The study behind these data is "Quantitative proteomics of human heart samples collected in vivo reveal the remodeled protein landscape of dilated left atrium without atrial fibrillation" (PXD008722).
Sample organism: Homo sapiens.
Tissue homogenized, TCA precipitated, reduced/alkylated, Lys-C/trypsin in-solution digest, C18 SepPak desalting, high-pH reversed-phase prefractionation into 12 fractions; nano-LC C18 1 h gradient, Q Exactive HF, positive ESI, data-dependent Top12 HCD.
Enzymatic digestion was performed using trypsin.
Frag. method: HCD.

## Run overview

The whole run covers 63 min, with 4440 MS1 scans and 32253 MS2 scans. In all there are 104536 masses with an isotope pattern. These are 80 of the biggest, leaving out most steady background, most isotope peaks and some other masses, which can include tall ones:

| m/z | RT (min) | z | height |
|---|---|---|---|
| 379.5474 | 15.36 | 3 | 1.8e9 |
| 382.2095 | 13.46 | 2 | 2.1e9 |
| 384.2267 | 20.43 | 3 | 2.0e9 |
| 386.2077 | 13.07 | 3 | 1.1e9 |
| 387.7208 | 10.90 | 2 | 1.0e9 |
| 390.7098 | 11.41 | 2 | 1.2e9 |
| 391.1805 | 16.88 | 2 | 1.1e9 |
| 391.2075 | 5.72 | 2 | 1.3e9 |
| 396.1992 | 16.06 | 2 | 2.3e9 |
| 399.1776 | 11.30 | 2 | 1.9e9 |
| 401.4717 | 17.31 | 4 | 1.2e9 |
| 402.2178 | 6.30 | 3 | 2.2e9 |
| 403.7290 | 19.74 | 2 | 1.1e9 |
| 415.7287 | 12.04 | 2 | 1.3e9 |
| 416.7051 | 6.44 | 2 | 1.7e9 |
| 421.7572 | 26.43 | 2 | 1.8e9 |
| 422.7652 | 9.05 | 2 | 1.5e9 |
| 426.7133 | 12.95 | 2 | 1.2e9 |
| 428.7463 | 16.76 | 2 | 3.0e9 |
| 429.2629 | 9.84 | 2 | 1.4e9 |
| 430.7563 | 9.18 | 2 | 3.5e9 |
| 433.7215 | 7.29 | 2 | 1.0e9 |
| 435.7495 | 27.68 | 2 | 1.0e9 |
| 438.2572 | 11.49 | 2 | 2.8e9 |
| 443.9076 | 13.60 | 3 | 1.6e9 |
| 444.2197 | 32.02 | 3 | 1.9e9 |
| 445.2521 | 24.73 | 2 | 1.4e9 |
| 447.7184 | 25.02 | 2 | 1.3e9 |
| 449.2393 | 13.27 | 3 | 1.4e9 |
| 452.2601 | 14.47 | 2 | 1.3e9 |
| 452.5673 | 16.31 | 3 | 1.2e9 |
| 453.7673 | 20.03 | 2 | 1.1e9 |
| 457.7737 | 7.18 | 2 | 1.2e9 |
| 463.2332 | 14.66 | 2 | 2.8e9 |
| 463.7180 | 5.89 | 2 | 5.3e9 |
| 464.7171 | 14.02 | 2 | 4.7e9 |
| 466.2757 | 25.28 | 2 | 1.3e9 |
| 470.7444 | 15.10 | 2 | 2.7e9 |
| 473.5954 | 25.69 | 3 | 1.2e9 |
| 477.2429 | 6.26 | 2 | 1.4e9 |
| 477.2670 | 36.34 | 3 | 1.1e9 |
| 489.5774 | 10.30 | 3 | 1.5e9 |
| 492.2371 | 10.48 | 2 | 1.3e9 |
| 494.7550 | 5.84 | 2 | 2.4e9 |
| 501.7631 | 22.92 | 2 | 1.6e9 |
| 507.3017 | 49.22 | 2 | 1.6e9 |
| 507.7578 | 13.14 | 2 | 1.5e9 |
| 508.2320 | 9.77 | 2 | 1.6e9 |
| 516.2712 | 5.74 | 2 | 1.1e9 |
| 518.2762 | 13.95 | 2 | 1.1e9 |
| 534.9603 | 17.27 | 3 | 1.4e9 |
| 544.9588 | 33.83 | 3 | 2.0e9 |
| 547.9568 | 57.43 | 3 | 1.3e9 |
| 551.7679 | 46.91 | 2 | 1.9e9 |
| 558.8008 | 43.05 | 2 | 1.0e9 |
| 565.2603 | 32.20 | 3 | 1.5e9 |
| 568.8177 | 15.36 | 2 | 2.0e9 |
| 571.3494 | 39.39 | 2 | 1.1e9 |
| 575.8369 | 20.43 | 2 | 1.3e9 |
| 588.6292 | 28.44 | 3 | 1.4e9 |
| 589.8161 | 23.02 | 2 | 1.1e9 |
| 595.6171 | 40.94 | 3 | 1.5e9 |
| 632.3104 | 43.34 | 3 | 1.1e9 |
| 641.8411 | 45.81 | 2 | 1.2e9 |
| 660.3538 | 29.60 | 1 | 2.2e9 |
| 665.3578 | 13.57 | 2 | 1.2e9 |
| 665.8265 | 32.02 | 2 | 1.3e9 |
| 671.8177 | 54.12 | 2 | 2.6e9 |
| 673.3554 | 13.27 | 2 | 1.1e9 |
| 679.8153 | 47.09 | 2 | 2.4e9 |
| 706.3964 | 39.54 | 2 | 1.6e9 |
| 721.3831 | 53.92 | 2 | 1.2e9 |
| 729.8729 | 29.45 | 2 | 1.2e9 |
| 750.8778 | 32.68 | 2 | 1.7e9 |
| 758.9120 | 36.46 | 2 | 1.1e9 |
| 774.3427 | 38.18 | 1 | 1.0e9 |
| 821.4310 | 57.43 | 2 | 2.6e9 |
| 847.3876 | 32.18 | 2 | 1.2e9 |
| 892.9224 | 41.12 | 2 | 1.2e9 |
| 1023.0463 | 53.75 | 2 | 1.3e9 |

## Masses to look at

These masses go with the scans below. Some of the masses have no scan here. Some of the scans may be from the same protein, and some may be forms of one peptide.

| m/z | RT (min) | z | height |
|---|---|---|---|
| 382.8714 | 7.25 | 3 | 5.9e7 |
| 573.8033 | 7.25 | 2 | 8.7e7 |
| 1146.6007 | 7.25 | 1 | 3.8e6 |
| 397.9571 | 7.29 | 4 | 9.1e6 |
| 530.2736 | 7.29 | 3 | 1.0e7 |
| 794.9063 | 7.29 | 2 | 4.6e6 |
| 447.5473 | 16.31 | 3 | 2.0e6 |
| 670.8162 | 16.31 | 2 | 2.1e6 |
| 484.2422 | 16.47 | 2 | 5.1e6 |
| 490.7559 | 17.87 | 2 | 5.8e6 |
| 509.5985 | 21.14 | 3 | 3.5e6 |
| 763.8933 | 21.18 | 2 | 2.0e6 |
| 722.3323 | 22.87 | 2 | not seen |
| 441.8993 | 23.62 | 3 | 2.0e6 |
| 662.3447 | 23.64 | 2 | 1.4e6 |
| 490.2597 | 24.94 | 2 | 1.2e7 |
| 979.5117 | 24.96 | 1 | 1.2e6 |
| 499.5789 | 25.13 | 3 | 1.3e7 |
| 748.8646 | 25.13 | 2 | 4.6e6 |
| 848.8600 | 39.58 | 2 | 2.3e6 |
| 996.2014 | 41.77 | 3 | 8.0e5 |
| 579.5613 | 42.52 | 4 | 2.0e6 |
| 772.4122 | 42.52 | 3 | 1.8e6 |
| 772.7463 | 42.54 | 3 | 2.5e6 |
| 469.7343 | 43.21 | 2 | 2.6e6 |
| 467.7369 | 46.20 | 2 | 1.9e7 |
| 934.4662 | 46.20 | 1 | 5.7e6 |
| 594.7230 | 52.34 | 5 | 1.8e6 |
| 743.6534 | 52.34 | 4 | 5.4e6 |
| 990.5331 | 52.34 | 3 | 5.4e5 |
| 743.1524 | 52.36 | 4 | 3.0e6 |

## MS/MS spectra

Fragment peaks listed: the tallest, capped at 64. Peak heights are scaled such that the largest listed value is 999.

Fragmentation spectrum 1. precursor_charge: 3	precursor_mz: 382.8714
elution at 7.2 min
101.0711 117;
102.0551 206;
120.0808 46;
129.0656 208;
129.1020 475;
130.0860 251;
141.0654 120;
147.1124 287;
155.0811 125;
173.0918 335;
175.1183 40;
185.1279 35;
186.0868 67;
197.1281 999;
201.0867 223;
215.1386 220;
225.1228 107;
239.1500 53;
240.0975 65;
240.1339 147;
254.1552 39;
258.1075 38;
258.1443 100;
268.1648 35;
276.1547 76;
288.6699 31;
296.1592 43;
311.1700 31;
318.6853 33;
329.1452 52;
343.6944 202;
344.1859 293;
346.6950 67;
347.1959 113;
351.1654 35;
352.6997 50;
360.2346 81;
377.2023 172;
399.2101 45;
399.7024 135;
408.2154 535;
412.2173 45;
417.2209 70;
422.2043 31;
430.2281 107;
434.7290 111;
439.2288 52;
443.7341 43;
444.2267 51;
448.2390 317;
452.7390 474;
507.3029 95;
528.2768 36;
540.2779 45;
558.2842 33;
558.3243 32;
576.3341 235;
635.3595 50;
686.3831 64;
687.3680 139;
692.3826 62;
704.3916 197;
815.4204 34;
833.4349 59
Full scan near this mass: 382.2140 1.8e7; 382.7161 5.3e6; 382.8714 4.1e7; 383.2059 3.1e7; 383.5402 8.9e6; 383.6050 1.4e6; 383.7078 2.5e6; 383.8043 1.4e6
Putative peptide: ELAEQKATEK, high, 99%
From: MICOS complex subunit MIC60 (IMMT, Q16891)
Interpreted peaks: {"y1": 147.1124, "y2": 276.1547, "y3": 377.2023, "y4": 448.2390, "y5": 576.3341, "y5++": 288.6699, "y6": 704.3916, "y6++": 352.6997, "y7": 833.4349, "y7++": 417.2209, "y8++": 452.7390, "y1-H2O": 129.1020, "y1-NH3": 130.0860, "y2-H2O": 258.1443, "y4-H2O": 430.2281, "y5-H2O": 558.3243, "y6-H2O": 686.3831, "y6-NH3": 687.3680, "y6-H2O++": 343.6944, "y6-NH3++": 344.1859, "y7-H2O": 815.4204, "y7-H2O++": 408.2154, "y8-H2O++": 443.7341, "y8-NH3++": 444.2267, "b2-H2O": 225.1228, "b3-H2O": 296.1592, "a1": 102.0551, "a2": 215.1386, "internal AT-H2O": 155.0811, "internal AT": 173.0918, "internal LA": 185.1279, "internal AE": 201.0867, "internal EQ-H2O": 240.0975, "internal EQ": 258.1075, "internal AEQ": 329.1452, "Imm-Q": 101.0711}

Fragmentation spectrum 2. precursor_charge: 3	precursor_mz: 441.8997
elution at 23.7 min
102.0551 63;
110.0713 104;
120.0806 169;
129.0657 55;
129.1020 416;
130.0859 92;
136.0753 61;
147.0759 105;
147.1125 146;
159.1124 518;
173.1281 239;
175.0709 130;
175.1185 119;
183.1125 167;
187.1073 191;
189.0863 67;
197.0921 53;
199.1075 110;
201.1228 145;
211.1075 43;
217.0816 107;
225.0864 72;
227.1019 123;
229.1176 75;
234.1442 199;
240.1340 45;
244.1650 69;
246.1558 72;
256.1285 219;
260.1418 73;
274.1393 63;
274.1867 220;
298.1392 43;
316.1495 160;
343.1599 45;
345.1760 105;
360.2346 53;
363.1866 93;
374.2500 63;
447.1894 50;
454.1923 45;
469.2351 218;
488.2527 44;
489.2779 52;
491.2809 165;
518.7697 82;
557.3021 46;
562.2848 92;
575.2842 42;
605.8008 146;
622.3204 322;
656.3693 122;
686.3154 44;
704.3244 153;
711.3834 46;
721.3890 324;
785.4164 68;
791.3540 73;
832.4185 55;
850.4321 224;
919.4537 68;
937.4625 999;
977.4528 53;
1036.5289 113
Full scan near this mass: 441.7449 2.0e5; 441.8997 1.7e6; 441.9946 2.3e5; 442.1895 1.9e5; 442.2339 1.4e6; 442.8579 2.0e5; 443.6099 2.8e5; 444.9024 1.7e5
Putative peptide: ISSVSEVMKESK, high, 99%
From: MICOS complex subunit MIC60 (IMMT, Q16891)
Interpreted peaks: {"y1": 147.1125, "y2": 234.1442, "y3": 363.1866, "y4": 491.2809, "y5": 622.3204, "y6": 721.3890, "y7": 850.4321, "y8": 937.4625, "y8++": 469.2351, "y9": 1036.5289, "y9++": 518.7697, "y10++": 562.2848, "y11++": 605.8008, "b2": 201.1228, "y1-H2O": 129.1020, "y1-NH3": 130.0859, "y3-H2O": 345.1760, "y7-H2O": 832.4185, "y8-H2O": 919.4537, "b2-H2O": 183.1125, "a2": 173.1281, "internal SS-CO": 147.0759, "internal SV-CO": 159.1124, "internal SS": 175.0709, "internal SV": 187.1073, "internal SE-CO": 189.0863, "internal EV-H2O": 211.1075, "internal SE": 217.0816, "internal EV": 229.1176, "internal SSV-H2O": 256.1285, "internal MK": 260.1418, "internal SSV": 274.1393, "internal VSE-H2O": 298.1392, "internal VSE": 316.1495, "internal SEVM": 447.1894, "internal EVMK": 488.2527, "Imm-E": 102.0551}

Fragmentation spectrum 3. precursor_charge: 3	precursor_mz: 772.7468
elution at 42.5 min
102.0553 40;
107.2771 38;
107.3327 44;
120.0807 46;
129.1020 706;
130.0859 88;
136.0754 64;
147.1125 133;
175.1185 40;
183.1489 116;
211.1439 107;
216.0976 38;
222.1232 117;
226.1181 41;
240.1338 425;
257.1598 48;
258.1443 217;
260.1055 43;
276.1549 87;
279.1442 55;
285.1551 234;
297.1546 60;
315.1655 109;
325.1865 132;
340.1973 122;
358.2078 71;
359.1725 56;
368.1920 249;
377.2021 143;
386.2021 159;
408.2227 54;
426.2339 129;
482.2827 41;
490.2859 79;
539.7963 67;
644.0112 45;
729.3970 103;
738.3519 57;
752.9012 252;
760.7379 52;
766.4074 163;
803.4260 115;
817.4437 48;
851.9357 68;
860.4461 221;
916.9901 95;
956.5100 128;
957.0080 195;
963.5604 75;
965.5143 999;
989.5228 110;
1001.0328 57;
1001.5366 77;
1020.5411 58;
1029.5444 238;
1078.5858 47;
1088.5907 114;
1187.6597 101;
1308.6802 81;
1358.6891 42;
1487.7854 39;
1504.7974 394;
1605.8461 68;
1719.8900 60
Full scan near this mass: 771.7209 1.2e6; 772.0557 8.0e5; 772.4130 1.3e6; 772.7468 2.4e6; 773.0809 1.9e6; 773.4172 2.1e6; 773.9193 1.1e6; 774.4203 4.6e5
Putative peptide: EKGAPLNTPVTEDRFGILTEK selected as M+1, high, 99%
From: Electron transfer flavoprotein-ubiquinone oxidoreductase, mitochondrial (ETFDH, Q16134)
Interpreted peaks: {"y1": 147.1125, "y2": 276.1549, "y3": 377.2021, "y4": 490.2859, "y8": 963.5604, "y8++": 482.2827, "y9": 1078.5858, "y9++": 539.7963, "y11": 1308.6802, "y13": 1504.7974, "y13++": 752.9012, "y14": 1605.8461, "y14++": 803.4260, "y15": 1719.8900, "y15++": 860.4461, "y16++": 916.9901, "y17++": 965.5143, "y18++": 1001.0328, "y19++": 1029.5444, "y20+++": 729.3970, "b2": 258.1443, "b3": 315.1655, "b4": 386.2021, "b19++": 1020.5411, "y1-H2O": 129.1020, "y1-NH3": 130.0859, "y15-NH3++": 851.9357, "y17-H2O++": 956.5100, "y17-NH3++": 957.0080, "b2-H2O": 240.1338, "b3-H2O": 297.1546, "b4-H2O": 368.1920, "a1": 102.0553, "a4": 358.2078, "p-H2O+++": 766.4074, "internal PL-CO": 183.1489, "internal PL": 211.1439, "internal NT": 216.0976, "internal GAP": 226.1181, "internal KGA": 257.1598, "internal PLN": 325.1865, "internal PLNT": 426.2339, "Imm-F": 120.0807, "y18++ isotope": 1001.5366}

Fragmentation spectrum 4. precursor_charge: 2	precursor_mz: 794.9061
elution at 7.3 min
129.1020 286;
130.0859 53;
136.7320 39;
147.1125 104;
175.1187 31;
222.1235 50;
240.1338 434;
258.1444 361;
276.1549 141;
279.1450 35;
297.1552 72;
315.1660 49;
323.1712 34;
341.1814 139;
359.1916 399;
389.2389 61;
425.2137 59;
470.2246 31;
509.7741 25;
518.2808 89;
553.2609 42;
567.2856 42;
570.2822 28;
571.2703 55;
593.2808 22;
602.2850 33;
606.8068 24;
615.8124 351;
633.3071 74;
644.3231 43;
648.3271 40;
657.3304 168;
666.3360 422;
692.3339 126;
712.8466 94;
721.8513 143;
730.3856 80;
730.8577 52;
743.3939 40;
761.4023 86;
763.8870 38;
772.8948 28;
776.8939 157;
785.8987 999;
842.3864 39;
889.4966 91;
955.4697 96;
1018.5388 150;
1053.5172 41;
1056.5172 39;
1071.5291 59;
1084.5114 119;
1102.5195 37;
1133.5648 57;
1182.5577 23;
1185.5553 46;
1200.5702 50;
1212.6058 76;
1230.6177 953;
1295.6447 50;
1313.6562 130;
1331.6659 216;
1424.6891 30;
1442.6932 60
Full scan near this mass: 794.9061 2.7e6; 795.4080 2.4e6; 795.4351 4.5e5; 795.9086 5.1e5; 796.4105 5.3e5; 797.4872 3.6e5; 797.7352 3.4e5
Putative peptide: KQQEETLVDEIEK, fairly high, 90%
From: Structural maintenance of chromosomes protein 1B (SMC1B, Q8NDV3)
Interpreted peaks: {"y1": 147.1125, "y2": 276.1549, "y3": 389.2389, "y4": 518.2808, "y5": 633.3071, "y12++": 730.8577, "b9": 1071.5291, "b10": 1200.5702, "b11": 1313.6562, "b11++": 657.3304, "b12": 1442.6932, "b12++": 721.8513, "y1-H2O": 129.1020, "y1-NH3": 130.0859, "y2-H2O": 258.1444, "b2-NH3": 240.1338, "b9-H2O": 1053.5172, "b10-H2O": 1182.5577, "b11-H2O": 1295.6447, "b11-H2O++": 648.3271, "b12-H2O": 1424.6891, "b12-H2O++": 712.8466, "p-H2O++": 785.8987}

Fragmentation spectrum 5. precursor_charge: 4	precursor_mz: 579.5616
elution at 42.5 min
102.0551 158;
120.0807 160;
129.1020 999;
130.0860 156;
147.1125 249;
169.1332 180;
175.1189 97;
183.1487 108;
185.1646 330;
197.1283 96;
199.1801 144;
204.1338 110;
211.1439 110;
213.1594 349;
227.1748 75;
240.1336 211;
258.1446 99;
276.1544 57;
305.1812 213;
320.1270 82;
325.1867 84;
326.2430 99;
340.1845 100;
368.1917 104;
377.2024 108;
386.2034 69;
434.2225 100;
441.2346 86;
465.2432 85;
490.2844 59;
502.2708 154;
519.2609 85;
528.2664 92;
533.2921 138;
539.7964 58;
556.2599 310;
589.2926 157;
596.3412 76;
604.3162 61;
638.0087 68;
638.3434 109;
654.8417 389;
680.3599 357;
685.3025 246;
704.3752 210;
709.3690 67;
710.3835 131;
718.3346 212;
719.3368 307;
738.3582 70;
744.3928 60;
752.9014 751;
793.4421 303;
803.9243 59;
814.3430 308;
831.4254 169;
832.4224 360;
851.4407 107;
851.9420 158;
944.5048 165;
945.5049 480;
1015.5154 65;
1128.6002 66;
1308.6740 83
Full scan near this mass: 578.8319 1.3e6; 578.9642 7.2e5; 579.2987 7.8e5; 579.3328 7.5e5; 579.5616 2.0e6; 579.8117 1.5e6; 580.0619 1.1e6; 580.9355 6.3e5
Putative peptide: EKGAPLNTPVTEDRFGILTEK, high, 99%
From: Electron transfer flavoprotein-ubiquinone oxidoreductase, mitochondrial (ETFDH, Q16134)
Interpreted peaks: {"y1": 147.1125, "y2": 276.1544, "y3": 377.2024, "y4": 490.2844, "y9++": 539.7964, "y10++": 604.3162, "y11": 1308.6740, "y11++": 654.8417, "y12++": 704.3752, "y13++": 752.9014, "y13+++": 502.2708, "b2": 258.1446, "b4": 386.2034, "b6": 596.3412, "b7": 710.3835, "y1-H2O": 129.1020, "y1-NH3": 130.0860, "y13-NH3++": 744.3928, "y15-H2O++": 851.4407, "y15-NH3++": 851.9420, "b2-H2O": 240.1336, "b4-H2O": 368.1917, "b5-H2O": 465.2432, "a1": 102.0551, "internal PLN": 325.1867, "Imm-F": 120.0807}

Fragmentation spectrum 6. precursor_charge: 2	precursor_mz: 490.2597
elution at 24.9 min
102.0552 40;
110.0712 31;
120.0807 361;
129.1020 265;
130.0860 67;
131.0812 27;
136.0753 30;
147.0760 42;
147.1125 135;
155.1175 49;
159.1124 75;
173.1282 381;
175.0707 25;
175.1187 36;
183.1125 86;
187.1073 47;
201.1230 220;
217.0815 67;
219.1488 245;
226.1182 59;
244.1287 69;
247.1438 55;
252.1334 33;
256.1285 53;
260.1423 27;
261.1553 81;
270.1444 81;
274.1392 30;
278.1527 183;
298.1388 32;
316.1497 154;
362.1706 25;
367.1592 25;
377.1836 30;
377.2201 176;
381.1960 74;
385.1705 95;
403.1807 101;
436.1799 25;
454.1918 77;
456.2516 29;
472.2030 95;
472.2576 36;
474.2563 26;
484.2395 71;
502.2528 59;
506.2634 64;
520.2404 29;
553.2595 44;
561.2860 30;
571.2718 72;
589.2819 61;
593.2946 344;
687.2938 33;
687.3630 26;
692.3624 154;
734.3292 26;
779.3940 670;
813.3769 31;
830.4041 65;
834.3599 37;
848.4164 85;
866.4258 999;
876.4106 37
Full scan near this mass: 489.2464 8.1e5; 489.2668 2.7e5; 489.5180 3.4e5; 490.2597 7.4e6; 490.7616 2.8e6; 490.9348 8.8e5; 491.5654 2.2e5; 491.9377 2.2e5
Against scan 2, the neutral mass is about 344.17 Da lighter. Recurring here: scan 2's b2 and y1. Moved by the same mass: that scan's y5 to 278.1527 (y2 here), y6 to 377.2201 (y3 here), y7 to 506.2634 (y4 here), y8 to 593.2946 (y5 here), y9 to 692.3624 (y6 here).
Putative peptide: ISSVSEVMK, high, 99%
From: MICOS complex subunit MIC60 (IMMT, Q16891)
Interpreted peaks: {"y1": 147.1125, "y2": 278.1527, "y3": 377.2201, "y4": 506.2634, "y5": 593.2946, "y6": 692.3624, "y7": 779.3940, "y8": 866.4258, "b2": 201.1230, "b5": 474.2563, "y1-H2O": 129.1020, "y1-NH3": 130.0860, "y2-H2O": 260.1423, "y7-H2O++": 381.1960, "y8-H2O": 848.4164, "b2-H2O": 183.1125, "b3-H2O": 270.1444, "a2": 173.1282, "internal SS-CO": 147.0760, "internal SV-CO": 159.1124, "internal SS": 175.0707, "internal SV": 187.1073, "internal SE": 217.0815, "internal SSV-H2O": 256.1285, "internal SSV": 274.1392, "internal VSE-H2O": 298.1388, "internal VSE": 316.1497, "internal SVSE": 403.1807, "Imm-E": 102.0552}

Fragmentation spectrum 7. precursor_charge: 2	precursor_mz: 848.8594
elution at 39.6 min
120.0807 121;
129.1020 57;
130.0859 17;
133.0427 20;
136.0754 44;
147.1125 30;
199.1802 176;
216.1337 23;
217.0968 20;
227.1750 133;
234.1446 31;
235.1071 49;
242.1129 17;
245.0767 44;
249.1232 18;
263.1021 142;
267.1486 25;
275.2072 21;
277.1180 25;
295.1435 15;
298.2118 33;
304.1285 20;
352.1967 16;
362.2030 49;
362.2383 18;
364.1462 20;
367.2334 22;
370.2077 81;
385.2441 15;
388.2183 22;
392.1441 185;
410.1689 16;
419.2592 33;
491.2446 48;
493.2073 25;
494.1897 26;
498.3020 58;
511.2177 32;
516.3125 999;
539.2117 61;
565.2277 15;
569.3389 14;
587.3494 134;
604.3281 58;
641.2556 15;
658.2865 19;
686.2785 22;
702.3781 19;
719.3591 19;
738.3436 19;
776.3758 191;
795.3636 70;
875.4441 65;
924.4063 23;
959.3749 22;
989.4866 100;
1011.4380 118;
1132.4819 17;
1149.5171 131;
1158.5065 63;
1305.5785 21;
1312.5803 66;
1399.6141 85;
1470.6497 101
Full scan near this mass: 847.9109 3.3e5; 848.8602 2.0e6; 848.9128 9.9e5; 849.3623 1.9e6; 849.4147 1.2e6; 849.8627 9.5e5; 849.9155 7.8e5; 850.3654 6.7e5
Putative peptide: FDEFFSEGC[Trioxidation]APGSKK, fairly high, 90%
From: Serotransferrin (TF, P02787)
Interpreted peaks: {"y1": 147.1125, "y2": 275.2072, "y3": 362.2383, "y4": 419.2592, "y5": 516.3125, "y6": 587.3494, "y7": 738.3436, "y8": 795.3636, "y9": 924.4063, "y10": 1011.4380, "y11": 1158.5065, "y12": 1305.5785, "b2": 263.1021, "b3": 392.1441, "b4": 539.2117, "b5": 686.2785, "b8": 959.3749, "y1-H2O": 129.1020, "y1-NH3": 130.0859, "y5-H2O": 498.3020, "y6-H2O": 569.3389, "a2": 235.1071, "a3": 364.1462, "a4": 511.2177, "a5": 658.2865, "internal SK": 216.1337, "internal PGS": 242.1129, "internal DE": 245.0767, "internal EF-CO": 249.1232, "internal FF-CO": 267.1486, "internal EF": 277.1180, "internal FF": 295.1435, "internal PGSK": 370.2077, "Imm-F": 120.0807}

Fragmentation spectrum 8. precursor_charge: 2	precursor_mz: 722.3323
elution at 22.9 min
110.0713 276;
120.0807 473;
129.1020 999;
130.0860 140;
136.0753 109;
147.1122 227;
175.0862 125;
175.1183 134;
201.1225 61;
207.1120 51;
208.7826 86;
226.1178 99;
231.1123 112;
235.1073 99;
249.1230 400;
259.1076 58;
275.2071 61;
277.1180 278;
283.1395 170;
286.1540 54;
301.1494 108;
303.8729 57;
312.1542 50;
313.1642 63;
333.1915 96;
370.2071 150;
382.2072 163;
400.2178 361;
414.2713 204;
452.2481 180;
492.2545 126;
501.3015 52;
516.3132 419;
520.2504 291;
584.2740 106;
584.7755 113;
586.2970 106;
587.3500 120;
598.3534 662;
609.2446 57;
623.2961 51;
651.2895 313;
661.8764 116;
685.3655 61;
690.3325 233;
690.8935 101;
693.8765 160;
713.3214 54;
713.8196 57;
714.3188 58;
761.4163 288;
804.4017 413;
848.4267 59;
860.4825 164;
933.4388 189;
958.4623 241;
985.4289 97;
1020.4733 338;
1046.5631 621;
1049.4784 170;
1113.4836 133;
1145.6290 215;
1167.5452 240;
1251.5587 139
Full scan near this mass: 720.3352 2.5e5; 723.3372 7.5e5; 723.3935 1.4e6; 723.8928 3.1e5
Relative to scan 7, this peptide measures about 253.05 Da lighter. Shared peaks include that scan's y1, y2, y5 and y6.
Putative peptide: EFFSEGC[Carbamidomethyl]APGSKK, high, 99%
From: Serotransferrin (TF, P02787)
Interpreted peaks: {"y1": 147.1122, "y2": 275.2071, "y5": 516.3132, "y6": 587.3500, "y8": 804.4017, "y9": 933.4388, "y10": 1020.4733, "y11": 1167.5452, "y11++": 584.2740, "b2": 277.1180, "y1-H2O": 129.1020, "y1-NH3": 130.0860, "b2-H2O": 259.1076, "a2": 249.1230, "p-H2O++": 713.3214, "p-NH3++": 713.8196, "internal APG": 226.1178, "internal PGSK": 370.2071, "Imm-F": 120.0807, "y11++ isotope": 584.7755, "p-NH3++ isotope": 714.3188}

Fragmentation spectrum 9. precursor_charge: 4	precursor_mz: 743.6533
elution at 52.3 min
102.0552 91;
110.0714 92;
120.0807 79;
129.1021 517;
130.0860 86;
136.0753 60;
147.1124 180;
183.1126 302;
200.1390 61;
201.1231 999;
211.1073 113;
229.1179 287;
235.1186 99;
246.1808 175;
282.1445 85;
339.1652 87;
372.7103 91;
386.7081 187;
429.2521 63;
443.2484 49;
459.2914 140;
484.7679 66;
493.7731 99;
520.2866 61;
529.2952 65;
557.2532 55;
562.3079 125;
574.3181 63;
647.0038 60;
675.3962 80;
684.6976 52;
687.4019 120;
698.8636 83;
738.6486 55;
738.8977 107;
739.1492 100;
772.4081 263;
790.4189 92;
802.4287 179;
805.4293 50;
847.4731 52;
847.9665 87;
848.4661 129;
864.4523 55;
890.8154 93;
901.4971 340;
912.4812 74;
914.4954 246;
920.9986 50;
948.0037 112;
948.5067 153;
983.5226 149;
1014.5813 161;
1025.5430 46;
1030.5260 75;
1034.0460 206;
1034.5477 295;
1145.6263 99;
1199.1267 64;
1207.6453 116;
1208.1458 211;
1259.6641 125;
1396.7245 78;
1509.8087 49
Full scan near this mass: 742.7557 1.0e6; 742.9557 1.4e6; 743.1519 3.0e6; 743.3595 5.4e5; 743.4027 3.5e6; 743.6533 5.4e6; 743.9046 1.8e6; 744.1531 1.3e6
Putative peptide: EVAGAKPHITAAEGKLHNMIVDLDNVVK selected as M+2, high, 99%
From: MICOS complex subunit MIC60 (IMMT, Q16891)
Interpreted peaks: {"y1": 147.1124, "y2": 246.1808, "y4": 459.2914, "y5": 574.3181, "y6": 687.4019, "y7": 802.4287, "y8": 901.4971, "y9": 1014.5813, "y10": 1145.6263, "y11": 1259.6641, "y12": 1396.7245, "y12++": 698.8636, "y13": 1509.8087, "y15++": 847.9665, "y16++": 912.4812, "y17++": 948.0037, "y18++": 983.5226, "y19++": 1034.0460, "y22++": 1207.6453, "y22+++": 805.4293, "y25+++": 890.8154, "y26+++": 914.4954, "b2": 229.1179, "b8": 790.4189, "y1-H2O": 129.1021, "y1-NH3": 130.0860, "y22-NH3++": 1199.1267, "b2-H2O": 211.1073, "b3-H2O": 282.1445, "b4-H2O": 339.1652, "b8-H2O": 772.4081, "b8-H2O++": 386.7081, "b9-H2O++": 443.2484, "b10-H2O++": 493.7731, "b11-H2O++": 529.2952, "a1": 102.0552, "a2": 201.1231, "p-H2O++++": 738.6486, "p-NH3++++": 738.8977, "internal AK": 200.1390, "internal PH": 235.1186, "internal PHITA": 520.2866, "Imm-H": 110.0714, "p-NH3++++ isotope": 739.1492, "y15++ isotope": 848.4661, "y17++ isotope": 948.5067, "y19++ isotope": 1034.5477, "y22++ isotope": 1208.1458}

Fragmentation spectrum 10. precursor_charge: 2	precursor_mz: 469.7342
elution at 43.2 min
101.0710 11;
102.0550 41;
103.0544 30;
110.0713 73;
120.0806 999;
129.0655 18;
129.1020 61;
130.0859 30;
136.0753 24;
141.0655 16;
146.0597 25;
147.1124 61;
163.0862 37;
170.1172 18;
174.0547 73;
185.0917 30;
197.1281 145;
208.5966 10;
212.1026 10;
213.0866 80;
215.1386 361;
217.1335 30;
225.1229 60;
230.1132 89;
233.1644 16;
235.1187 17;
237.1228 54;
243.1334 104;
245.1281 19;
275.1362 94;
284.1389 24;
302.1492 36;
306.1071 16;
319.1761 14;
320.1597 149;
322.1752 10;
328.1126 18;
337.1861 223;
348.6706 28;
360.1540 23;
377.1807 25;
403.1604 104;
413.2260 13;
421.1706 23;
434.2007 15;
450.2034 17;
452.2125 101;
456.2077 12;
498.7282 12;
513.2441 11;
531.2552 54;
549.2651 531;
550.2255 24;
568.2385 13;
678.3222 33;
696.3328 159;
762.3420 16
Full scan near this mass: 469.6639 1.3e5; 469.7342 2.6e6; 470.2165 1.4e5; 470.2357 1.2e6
Putative peptide: ELFPDW[Trp->Kynurenin]K, fairly high, 90%
From: Electron transfer flavoprotein-ubiquinone oxidoreductase, mitochondrial (ETFDH, Q16134)
Interpreted peaks: {"y1": 147.1124, "y2": 337.1861, "y3": 452.2125, "y4": 549.2651, "y4++": 275.1362, "y5": 696.3328, "y5++": 348.6706, "b2": 243.1334, "y1-H2O": 129.1020, "y1-NH3": 130.0859, "y2-H2O": 319.1761, "y2-NH3": 320.1597, "y3-H2O": 434.2007, "y4-H2O": 531.2552, "y5-H2O": 678.3222, "b2-H2O": 225.1229, "a1": 102.0550, "a2": 215.1386, "internal PD-CO": 185.0917, "internal PD": 213.0866, "internal FP-CO": 217.1335, "internal FP": 245.1281, "internal DW[Trp->Kynurenin]": 306.1071, "internal FPD": 360.1540, "internal PDW[Trp->Kynurenin]": 403.1604, "internal FPDW[Trp->Kynurenin]": 550.2255, "Imm-F": 120.0806}

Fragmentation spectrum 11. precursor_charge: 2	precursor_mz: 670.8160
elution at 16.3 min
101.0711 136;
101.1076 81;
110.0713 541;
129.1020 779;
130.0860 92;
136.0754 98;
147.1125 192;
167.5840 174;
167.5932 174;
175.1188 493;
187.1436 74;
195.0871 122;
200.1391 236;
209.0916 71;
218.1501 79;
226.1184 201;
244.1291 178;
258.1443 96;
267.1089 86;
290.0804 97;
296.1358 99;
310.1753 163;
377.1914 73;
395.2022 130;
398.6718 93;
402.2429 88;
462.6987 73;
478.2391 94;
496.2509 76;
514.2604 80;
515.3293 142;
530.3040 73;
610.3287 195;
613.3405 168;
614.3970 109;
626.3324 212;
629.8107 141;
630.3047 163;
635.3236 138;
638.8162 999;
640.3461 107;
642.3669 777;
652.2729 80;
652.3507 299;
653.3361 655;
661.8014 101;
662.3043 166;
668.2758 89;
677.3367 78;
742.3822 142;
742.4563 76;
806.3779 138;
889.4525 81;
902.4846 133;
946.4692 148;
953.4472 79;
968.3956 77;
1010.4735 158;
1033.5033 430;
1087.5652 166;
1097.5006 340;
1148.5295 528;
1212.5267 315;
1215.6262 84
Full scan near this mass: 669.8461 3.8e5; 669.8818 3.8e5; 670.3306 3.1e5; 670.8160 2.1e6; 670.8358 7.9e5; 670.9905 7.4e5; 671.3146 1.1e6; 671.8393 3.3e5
Putative peptide: KDSGFQ[Deamidated]M[Oxidation]NQLR, fairly high, 95%
From: Serotransferrin (TF, P02787)
Interpreted peaks: {"y1": 175.1188, "y4": 530.3040, "y5": 677.3367, "y6": 806.3779, "y7": 953.4472, "y8": 1010.4735, "y9": 1097.5006, "y10": 1212.5267, "b2": 244.1291, "y5-CH4SO": 613.3405, "y6-CH4SO": 742.3822, "y7-CH4SO": 889.4525, "y8-CH4SO": 946.4692, "y9-CH4SO": 1033.5033, "y10-CH4SO": 1148.5295, "b2-H2O": 226.1184, "a1": 101.1076, "p-CH4SO++": 638.8162, "p-H2O++": 661.8014, "p-NH3++": 662.3043, "Imm-Q": 101.0711}

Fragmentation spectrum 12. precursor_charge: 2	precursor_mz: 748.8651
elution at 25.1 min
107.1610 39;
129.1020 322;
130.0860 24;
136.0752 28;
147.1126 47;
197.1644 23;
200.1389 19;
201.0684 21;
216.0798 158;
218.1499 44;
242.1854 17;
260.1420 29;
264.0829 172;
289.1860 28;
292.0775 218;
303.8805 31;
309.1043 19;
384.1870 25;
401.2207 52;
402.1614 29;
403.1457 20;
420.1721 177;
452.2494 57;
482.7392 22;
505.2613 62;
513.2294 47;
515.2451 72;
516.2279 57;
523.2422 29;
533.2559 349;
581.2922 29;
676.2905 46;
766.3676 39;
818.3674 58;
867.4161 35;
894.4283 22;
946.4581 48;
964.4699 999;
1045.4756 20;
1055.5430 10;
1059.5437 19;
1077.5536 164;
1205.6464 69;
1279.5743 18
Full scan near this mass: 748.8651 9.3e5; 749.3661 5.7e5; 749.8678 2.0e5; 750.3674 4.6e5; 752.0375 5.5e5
Putative peptide: C[Carbamidomethyl]MKIPTGQEYAAK, high, 99%
From: Calcium/calmodulin-dependent protein kinase type II subunit delta (CAMK2D, Q13557)
Interpreted peaks: {"y1": 147.1126, "y2": 218.1499, "y3": 289.1860, "y4": 452.2494, "y5": 581.2922, "y7": 766.3676, "y8": 867.4161, "y9": 964.4699, "y9++": 482.7392, "y10": 1077.5536, "y11": 1205.6464, "b2": 292.0775, "b3": 420.1721, "b4": 533.2559, "b9": 1045.4756, "b9++": 523.2422, "b11": 1279.5743, "y1-H2O": 129.1020, "y1-NH3": 130.0860, "y2-H2O": 200.1389, "y9-H2O": 946.4581, "y10-H2O": 1059.5437, "b3-H2O": 402.1614, "b3-NH3": 403.1457, "b4-H2O": 515.2451, "b4-NH3": 516.2279, "a2": 264.0829, "a4": 505.2613, "internal KI": 242.1854, "internal MK": 260.1420, "internal PTGQ": 384.1870, "internal PTGQE": 513.2294, "internal PTGQEY": 676.2905, "Imm-Y": 136.0752}

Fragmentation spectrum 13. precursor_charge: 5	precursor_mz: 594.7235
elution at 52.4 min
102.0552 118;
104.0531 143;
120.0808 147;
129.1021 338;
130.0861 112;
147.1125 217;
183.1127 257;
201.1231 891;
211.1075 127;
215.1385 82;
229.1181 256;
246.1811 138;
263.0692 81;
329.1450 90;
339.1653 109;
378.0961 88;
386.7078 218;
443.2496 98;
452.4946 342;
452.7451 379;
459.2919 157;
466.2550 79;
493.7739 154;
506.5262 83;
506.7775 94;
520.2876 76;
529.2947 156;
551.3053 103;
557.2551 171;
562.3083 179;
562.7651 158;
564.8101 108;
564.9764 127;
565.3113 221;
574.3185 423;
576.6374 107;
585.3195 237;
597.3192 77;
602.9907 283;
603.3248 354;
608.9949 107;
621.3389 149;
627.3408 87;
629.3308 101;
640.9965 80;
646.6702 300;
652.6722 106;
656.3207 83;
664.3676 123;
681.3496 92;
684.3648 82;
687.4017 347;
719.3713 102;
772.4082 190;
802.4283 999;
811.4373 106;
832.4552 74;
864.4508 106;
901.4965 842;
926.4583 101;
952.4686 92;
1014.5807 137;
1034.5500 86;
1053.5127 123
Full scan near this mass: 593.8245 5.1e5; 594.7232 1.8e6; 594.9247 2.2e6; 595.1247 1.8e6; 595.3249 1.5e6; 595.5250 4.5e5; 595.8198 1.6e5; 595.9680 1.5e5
Putative peptide: EVAGAKPHITAAEGKLHNMIVDLDNVVK, fairly high, 90%
From: MICOS complex subunit MIC60 (IMMT, Q16891)
Interpreted peaks: {"y1": 147.1125, "y2": 246.1811, "y4": 459.2919, "y5": 574.3185, "y6": 687.4017, "y7": 802.4283, "y8": 901.4965, "y9": 1014.5807, "b2": 229.1181, "b18+++": 608.9949, "b19+++": 652.6722, "y1-H2O": 129.1021, "y1-NH3": 130.0861, "b2-H2O": 211.1075, "b4-H2O": 339.1653, "b8-H2O": 772.4082, "b8-H2O++": 386.7078, "b9-H2O++": 443.2496, "b10-H2O++": 493.7739, "b11-H2O++": 529.2947, "b12-H2O++": 564.8101, "b13-H2O++": 629.3308, "a1": 102.0552, "a2": 201.1231, "internal IT": 215.1385, "internal DNV": 329.1450, "internal PHITA": 520.2876, "Imm-M": 104.0531}

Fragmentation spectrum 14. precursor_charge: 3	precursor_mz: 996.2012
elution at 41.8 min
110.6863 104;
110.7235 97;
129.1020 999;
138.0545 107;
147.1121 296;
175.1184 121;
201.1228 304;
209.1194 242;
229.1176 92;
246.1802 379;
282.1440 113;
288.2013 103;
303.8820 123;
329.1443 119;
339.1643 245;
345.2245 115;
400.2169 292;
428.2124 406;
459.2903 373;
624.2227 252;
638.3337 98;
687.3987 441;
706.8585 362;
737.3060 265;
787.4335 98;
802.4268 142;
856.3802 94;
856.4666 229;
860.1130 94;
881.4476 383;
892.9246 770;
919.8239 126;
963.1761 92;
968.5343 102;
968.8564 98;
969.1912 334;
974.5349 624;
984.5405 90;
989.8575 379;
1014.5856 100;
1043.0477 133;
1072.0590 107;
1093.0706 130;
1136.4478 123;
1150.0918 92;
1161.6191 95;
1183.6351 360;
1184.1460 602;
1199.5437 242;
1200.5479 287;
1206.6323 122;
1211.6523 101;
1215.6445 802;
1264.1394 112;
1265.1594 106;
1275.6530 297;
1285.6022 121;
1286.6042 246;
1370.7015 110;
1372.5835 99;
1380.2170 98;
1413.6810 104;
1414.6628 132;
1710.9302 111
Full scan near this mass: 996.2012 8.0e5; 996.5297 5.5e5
Putative peptide: EVAGAKPHITAAEGKLHNM[Oxidation]IVDLDNVVK selected as M+1, high, 99%
From: MICOS complex subunit MIC60 (IMMT, Q16891)
Interpreted peaks: {"y1": 147.1121, "y2": 246.1802, "y4": 459.2903, "y6": 687.3987, "y7": 802.4268, "y9": 1014.5856, "y10": 1161.6191, "y12++": 706.8585, "y22++": 1215.6445, "y26+++": 919.8239, "b2": 229.1176, "b5": 428.2124, "b13": 1275.6530, "b13++": 638.3337, "b16++": 787.4335, "b17": 1710.9302, "b20++": 1043.0477, "b22++": 1150.0918, "b23++": 1206.6323, "b24++": 1264.1394, "b26++": 1370.7015, "y1-H2O": 129.1020, "y11-CH4SO": 1211.6523, "y22-CH4SO++": 1183.6351, "b3-H2O": 282.1440, "b4-H2O": 339.1643, "a2": 201.1228, "a5": 400.2169, "p-CH4SO+++": 974.5349, "p-H2O+++": 989.8575, "internal DNV": 329.1443, "y22-CH4SO++ isotope": 1184.1460}

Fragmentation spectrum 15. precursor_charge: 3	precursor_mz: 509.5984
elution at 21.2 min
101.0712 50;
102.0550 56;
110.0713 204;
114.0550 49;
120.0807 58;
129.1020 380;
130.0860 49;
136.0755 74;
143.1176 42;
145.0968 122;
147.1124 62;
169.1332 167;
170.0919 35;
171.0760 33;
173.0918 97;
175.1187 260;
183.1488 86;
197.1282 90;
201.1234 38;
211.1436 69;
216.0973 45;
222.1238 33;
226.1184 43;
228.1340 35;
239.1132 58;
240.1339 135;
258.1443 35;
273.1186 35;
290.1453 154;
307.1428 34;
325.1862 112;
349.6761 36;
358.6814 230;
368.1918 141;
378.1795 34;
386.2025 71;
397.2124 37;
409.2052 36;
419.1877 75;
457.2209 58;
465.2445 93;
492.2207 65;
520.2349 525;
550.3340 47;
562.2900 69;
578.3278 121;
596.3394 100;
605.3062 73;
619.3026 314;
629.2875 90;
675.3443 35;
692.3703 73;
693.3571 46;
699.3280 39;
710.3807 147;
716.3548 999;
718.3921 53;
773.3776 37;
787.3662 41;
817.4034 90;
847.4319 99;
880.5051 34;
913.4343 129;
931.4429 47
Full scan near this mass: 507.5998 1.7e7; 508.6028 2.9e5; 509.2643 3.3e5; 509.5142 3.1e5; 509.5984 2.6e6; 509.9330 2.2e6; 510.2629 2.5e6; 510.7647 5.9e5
Relative to scan 5, this peptide measures about 788.44 Da lighter. The peaks in common include scan 5's b2, b4, b6 and b7. Shifted by that mass, divided by the ion's charge: that scan's y11 to 520.2349 (y4 here), y13++ to 358.6814 (y6++ here).
Putative peptide: EKGAPLNTPVTEDR, high, 99%
From: Electron transfer flavoprotein-ubiquinone oxidoreductase, mitochondrial (ETFDH, Q16134)
Interpreted peaks: {"y1": 175.1187, "y2": 290.1453, "y3": 419.1877, "y4": 520.2349, "y5": 619.3026, "y6": 716.3548, "y6++": 358.6814, "y7": 817.4034, "y7++": 409.2052, "y8": 931.4429, "b2": 258.1443, "b4": 386.2025, "b6": 596.3394, "b7": 710.3807, "y2-NH3": 273.1186, "y6-NH3": 699.3280, "y6-H2O++": 349.6761, "y8-H2O": 913.4343, "y8-H2O++": 457.2209, "y10-H2O++": 562.2900, "b2-H2O": 240.1339, "b4-H2O": 368.1918, "b5-H2O": 465.2445, "b6-H2O": 578.3278, "b7-H2O": 692.3703, "b7-NH3": 693.3571, "b8-H2O++": 397.2124, "a1": 102.0550, "internal PV-CO": 169.1332, "internal PL-CO": 183.1488, "internal PV": 197.1282, "internal VT": 201.1234, "internal PL": 211.1436, "internal NT": 216.0973, "internal GAP": 226.1184, "internal LN": 228.1340, "internal PLN": 325.1862}
Probably co-isolated: TAELLNAC[Carbamidomethyl]K (2+), giving y1 147.1124, b2 173.0918, y2 307.1428, y3 378.1795, y4 492.2207, y5 605.3062, y6 718.3921, y7 847.4319

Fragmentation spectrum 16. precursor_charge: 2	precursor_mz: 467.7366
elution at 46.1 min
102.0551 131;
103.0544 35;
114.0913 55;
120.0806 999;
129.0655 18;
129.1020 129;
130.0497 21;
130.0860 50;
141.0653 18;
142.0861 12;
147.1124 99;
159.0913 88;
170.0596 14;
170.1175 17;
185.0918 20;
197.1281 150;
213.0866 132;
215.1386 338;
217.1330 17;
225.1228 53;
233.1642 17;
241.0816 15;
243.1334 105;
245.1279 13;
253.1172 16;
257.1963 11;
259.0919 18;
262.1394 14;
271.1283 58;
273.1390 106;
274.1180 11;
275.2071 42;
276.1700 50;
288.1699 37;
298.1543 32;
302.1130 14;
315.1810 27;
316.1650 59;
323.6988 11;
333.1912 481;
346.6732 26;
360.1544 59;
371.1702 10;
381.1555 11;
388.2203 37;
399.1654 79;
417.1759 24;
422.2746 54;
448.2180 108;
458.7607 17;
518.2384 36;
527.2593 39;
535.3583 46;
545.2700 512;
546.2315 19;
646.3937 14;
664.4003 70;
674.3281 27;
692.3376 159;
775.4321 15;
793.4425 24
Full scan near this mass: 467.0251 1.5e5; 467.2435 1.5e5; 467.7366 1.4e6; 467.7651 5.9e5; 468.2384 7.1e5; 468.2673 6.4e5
Compared with scan 10, this peptide measures about 4.00 Da lighter. Recurring here: that scan's b2 and y1. Moved by the same mass, divided by the ion's charge: scan 10's y2 to 333.1912, y3 to 448.2180, y4 to 545.2700, y4++ to 273.1390, y5 to 692.3376.
Putative peptide: ELFPDWK, high, 99%
From: Electron transfer flavoprotein-ubiquinone oxidoreductase, mitochondrial (ETFDH, Q16134)
Interpreted peaks: {"y1": 147.1124, "y2": 333.1912, "y3": 448.2180, "y4": 545.2700, "y4++": 273.1390, "y5": 692.3376, "y5++": 346.6732, "b2": 243.1334, "y1-H2O": 129.1020, "y1-NH3": 130.0860, "y2-H2O": 315.1810, "y2-NH3": 316.1650, "y4-H2O": 527.2593, "y5-H2O": 674.3281, "b2-H2O": 225.1228, "a1": 102.0551, "a2": 215.1386, "internal PD-CO": 185.0918, "internal PD": 213.0866, "internal FP-CO": 217.1330, "internal FP": 245.1279, "internal DW-CO": 274.1180, "internal DW": 302.1130, "internal FPD": 360.1544, "internal PDW": 399.1654, "internal FPDW": 546.2315, "Imm-F": 120.0806, "Imm-W": 159.0913}

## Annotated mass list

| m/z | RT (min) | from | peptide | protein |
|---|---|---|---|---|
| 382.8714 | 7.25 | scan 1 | ELAEQKATEK | IMMT |
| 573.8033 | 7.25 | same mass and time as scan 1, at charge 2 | ELAEQKATEK | IMMT |
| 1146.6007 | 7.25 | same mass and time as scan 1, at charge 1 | ELAEQKATEK | IMMT |
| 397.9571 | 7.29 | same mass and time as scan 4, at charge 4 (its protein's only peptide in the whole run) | KQQEETLVDEIEK | SMC1B (rests on one peptide) |
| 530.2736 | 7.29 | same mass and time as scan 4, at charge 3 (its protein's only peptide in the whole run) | KQQEETLVDEIEK | SMC1B (rests on one peptide) |
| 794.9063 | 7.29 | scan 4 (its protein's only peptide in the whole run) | KQQEETLVDEIEK | SMC1B (rests on one peptide) |
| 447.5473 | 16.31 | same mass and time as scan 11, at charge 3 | KDSGFQ[Deamidated]M[Oxidation]NQLR | TF |
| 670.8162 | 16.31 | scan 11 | KDSGFQ[Deamidated]M[Oxidation]NQLR | TF |
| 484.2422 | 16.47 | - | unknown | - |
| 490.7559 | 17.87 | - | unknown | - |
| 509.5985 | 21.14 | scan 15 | EKGAPLNTPVTEDR | ETFDH |
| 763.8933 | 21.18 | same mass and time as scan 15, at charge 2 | EKGAPLNTPVTEDR | ETFDH |
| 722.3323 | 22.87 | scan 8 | EFFSEGC[Carbamidomethyl]APGSKK | TF |
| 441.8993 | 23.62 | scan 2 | ISSVSEVMKESK | IMMT |
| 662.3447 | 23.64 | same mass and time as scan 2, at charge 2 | ISSVSEVMKESK | IMMT |
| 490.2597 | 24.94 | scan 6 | ISSVSEVMK | IMMT |
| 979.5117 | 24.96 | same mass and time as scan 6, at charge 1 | ISSVSEVMK | IMMT |
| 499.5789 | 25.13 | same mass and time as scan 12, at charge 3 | C[Carbamidomethyl]MKIPTGQEYAAK | CAMK2D |
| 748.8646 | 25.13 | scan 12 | C[Carbamidomethyl]MKIPTGQEYAAK | CAMK2D |
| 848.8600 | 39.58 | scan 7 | FDEFFSEGC[Trioxidation]APGSKK | TF |
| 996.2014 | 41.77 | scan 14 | EVAGAKPHITAAEGKLHNM[Oxidation]IVDLDNVVK selected as M+1 | IMMT |
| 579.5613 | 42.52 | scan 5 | EKGAPLNTPVTEDRFGILTEK | ETFDH |
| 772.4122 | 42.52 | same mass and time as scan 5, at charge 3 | EKGAPLNTPVTEDRFGILTEK | ETFDH |
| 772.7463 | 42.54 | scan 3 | EKGAPLNTPVTEDRFGILTEK selected as M+1 | ETFDH |
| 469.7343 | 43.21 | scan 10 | ELFPDW[Trp->Kynurenin]K | ETFDH |
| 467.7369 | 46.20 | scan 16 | ELFPDWK | ETFDH |
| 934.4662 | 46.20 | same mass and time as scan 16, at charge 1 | ELFPDWK | ETFDH |
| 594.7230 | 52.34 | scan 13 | EVAGAKPHITAAEGKLHNMIVDLDNVVK | IMMT |
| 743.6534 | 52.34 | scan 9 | EVAGAKPHITAAEGKLHNMIVDLDNVVK selected as M+2 | IMMT |
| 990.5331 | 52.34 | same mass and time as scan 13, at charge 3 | EVAGAKPHITAAEGKLHNMIVDLDNVVK | IMMT |
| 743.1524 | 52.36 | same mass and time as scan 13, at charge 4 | EVAGAKPHITAAEGKLHNMIVDLDNVVK | IMMT |

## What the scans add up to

- Scans 1, 2, 6, 9, 13 and 14: 4 peptides of MICOS complex subunit MIC60 (IMMT, Q16891). These scans cover residues 111-122, 316-343 and 418-427 of its 758 residues.
- Scans 3, 5, 10, 15 and 16: 3 peptides of Electron transfer flavoprotein-ubiquinone oxidoreductase, mitochondrial (ETFDH, Q16134). These scans cover residues 126-153 of its 617 residues.
- Scans 7, 8 and 11: 3 peptides of Serotransferrin (TF, P02787). These scans cover residues 122-132 and 495-509 of its 698 residues.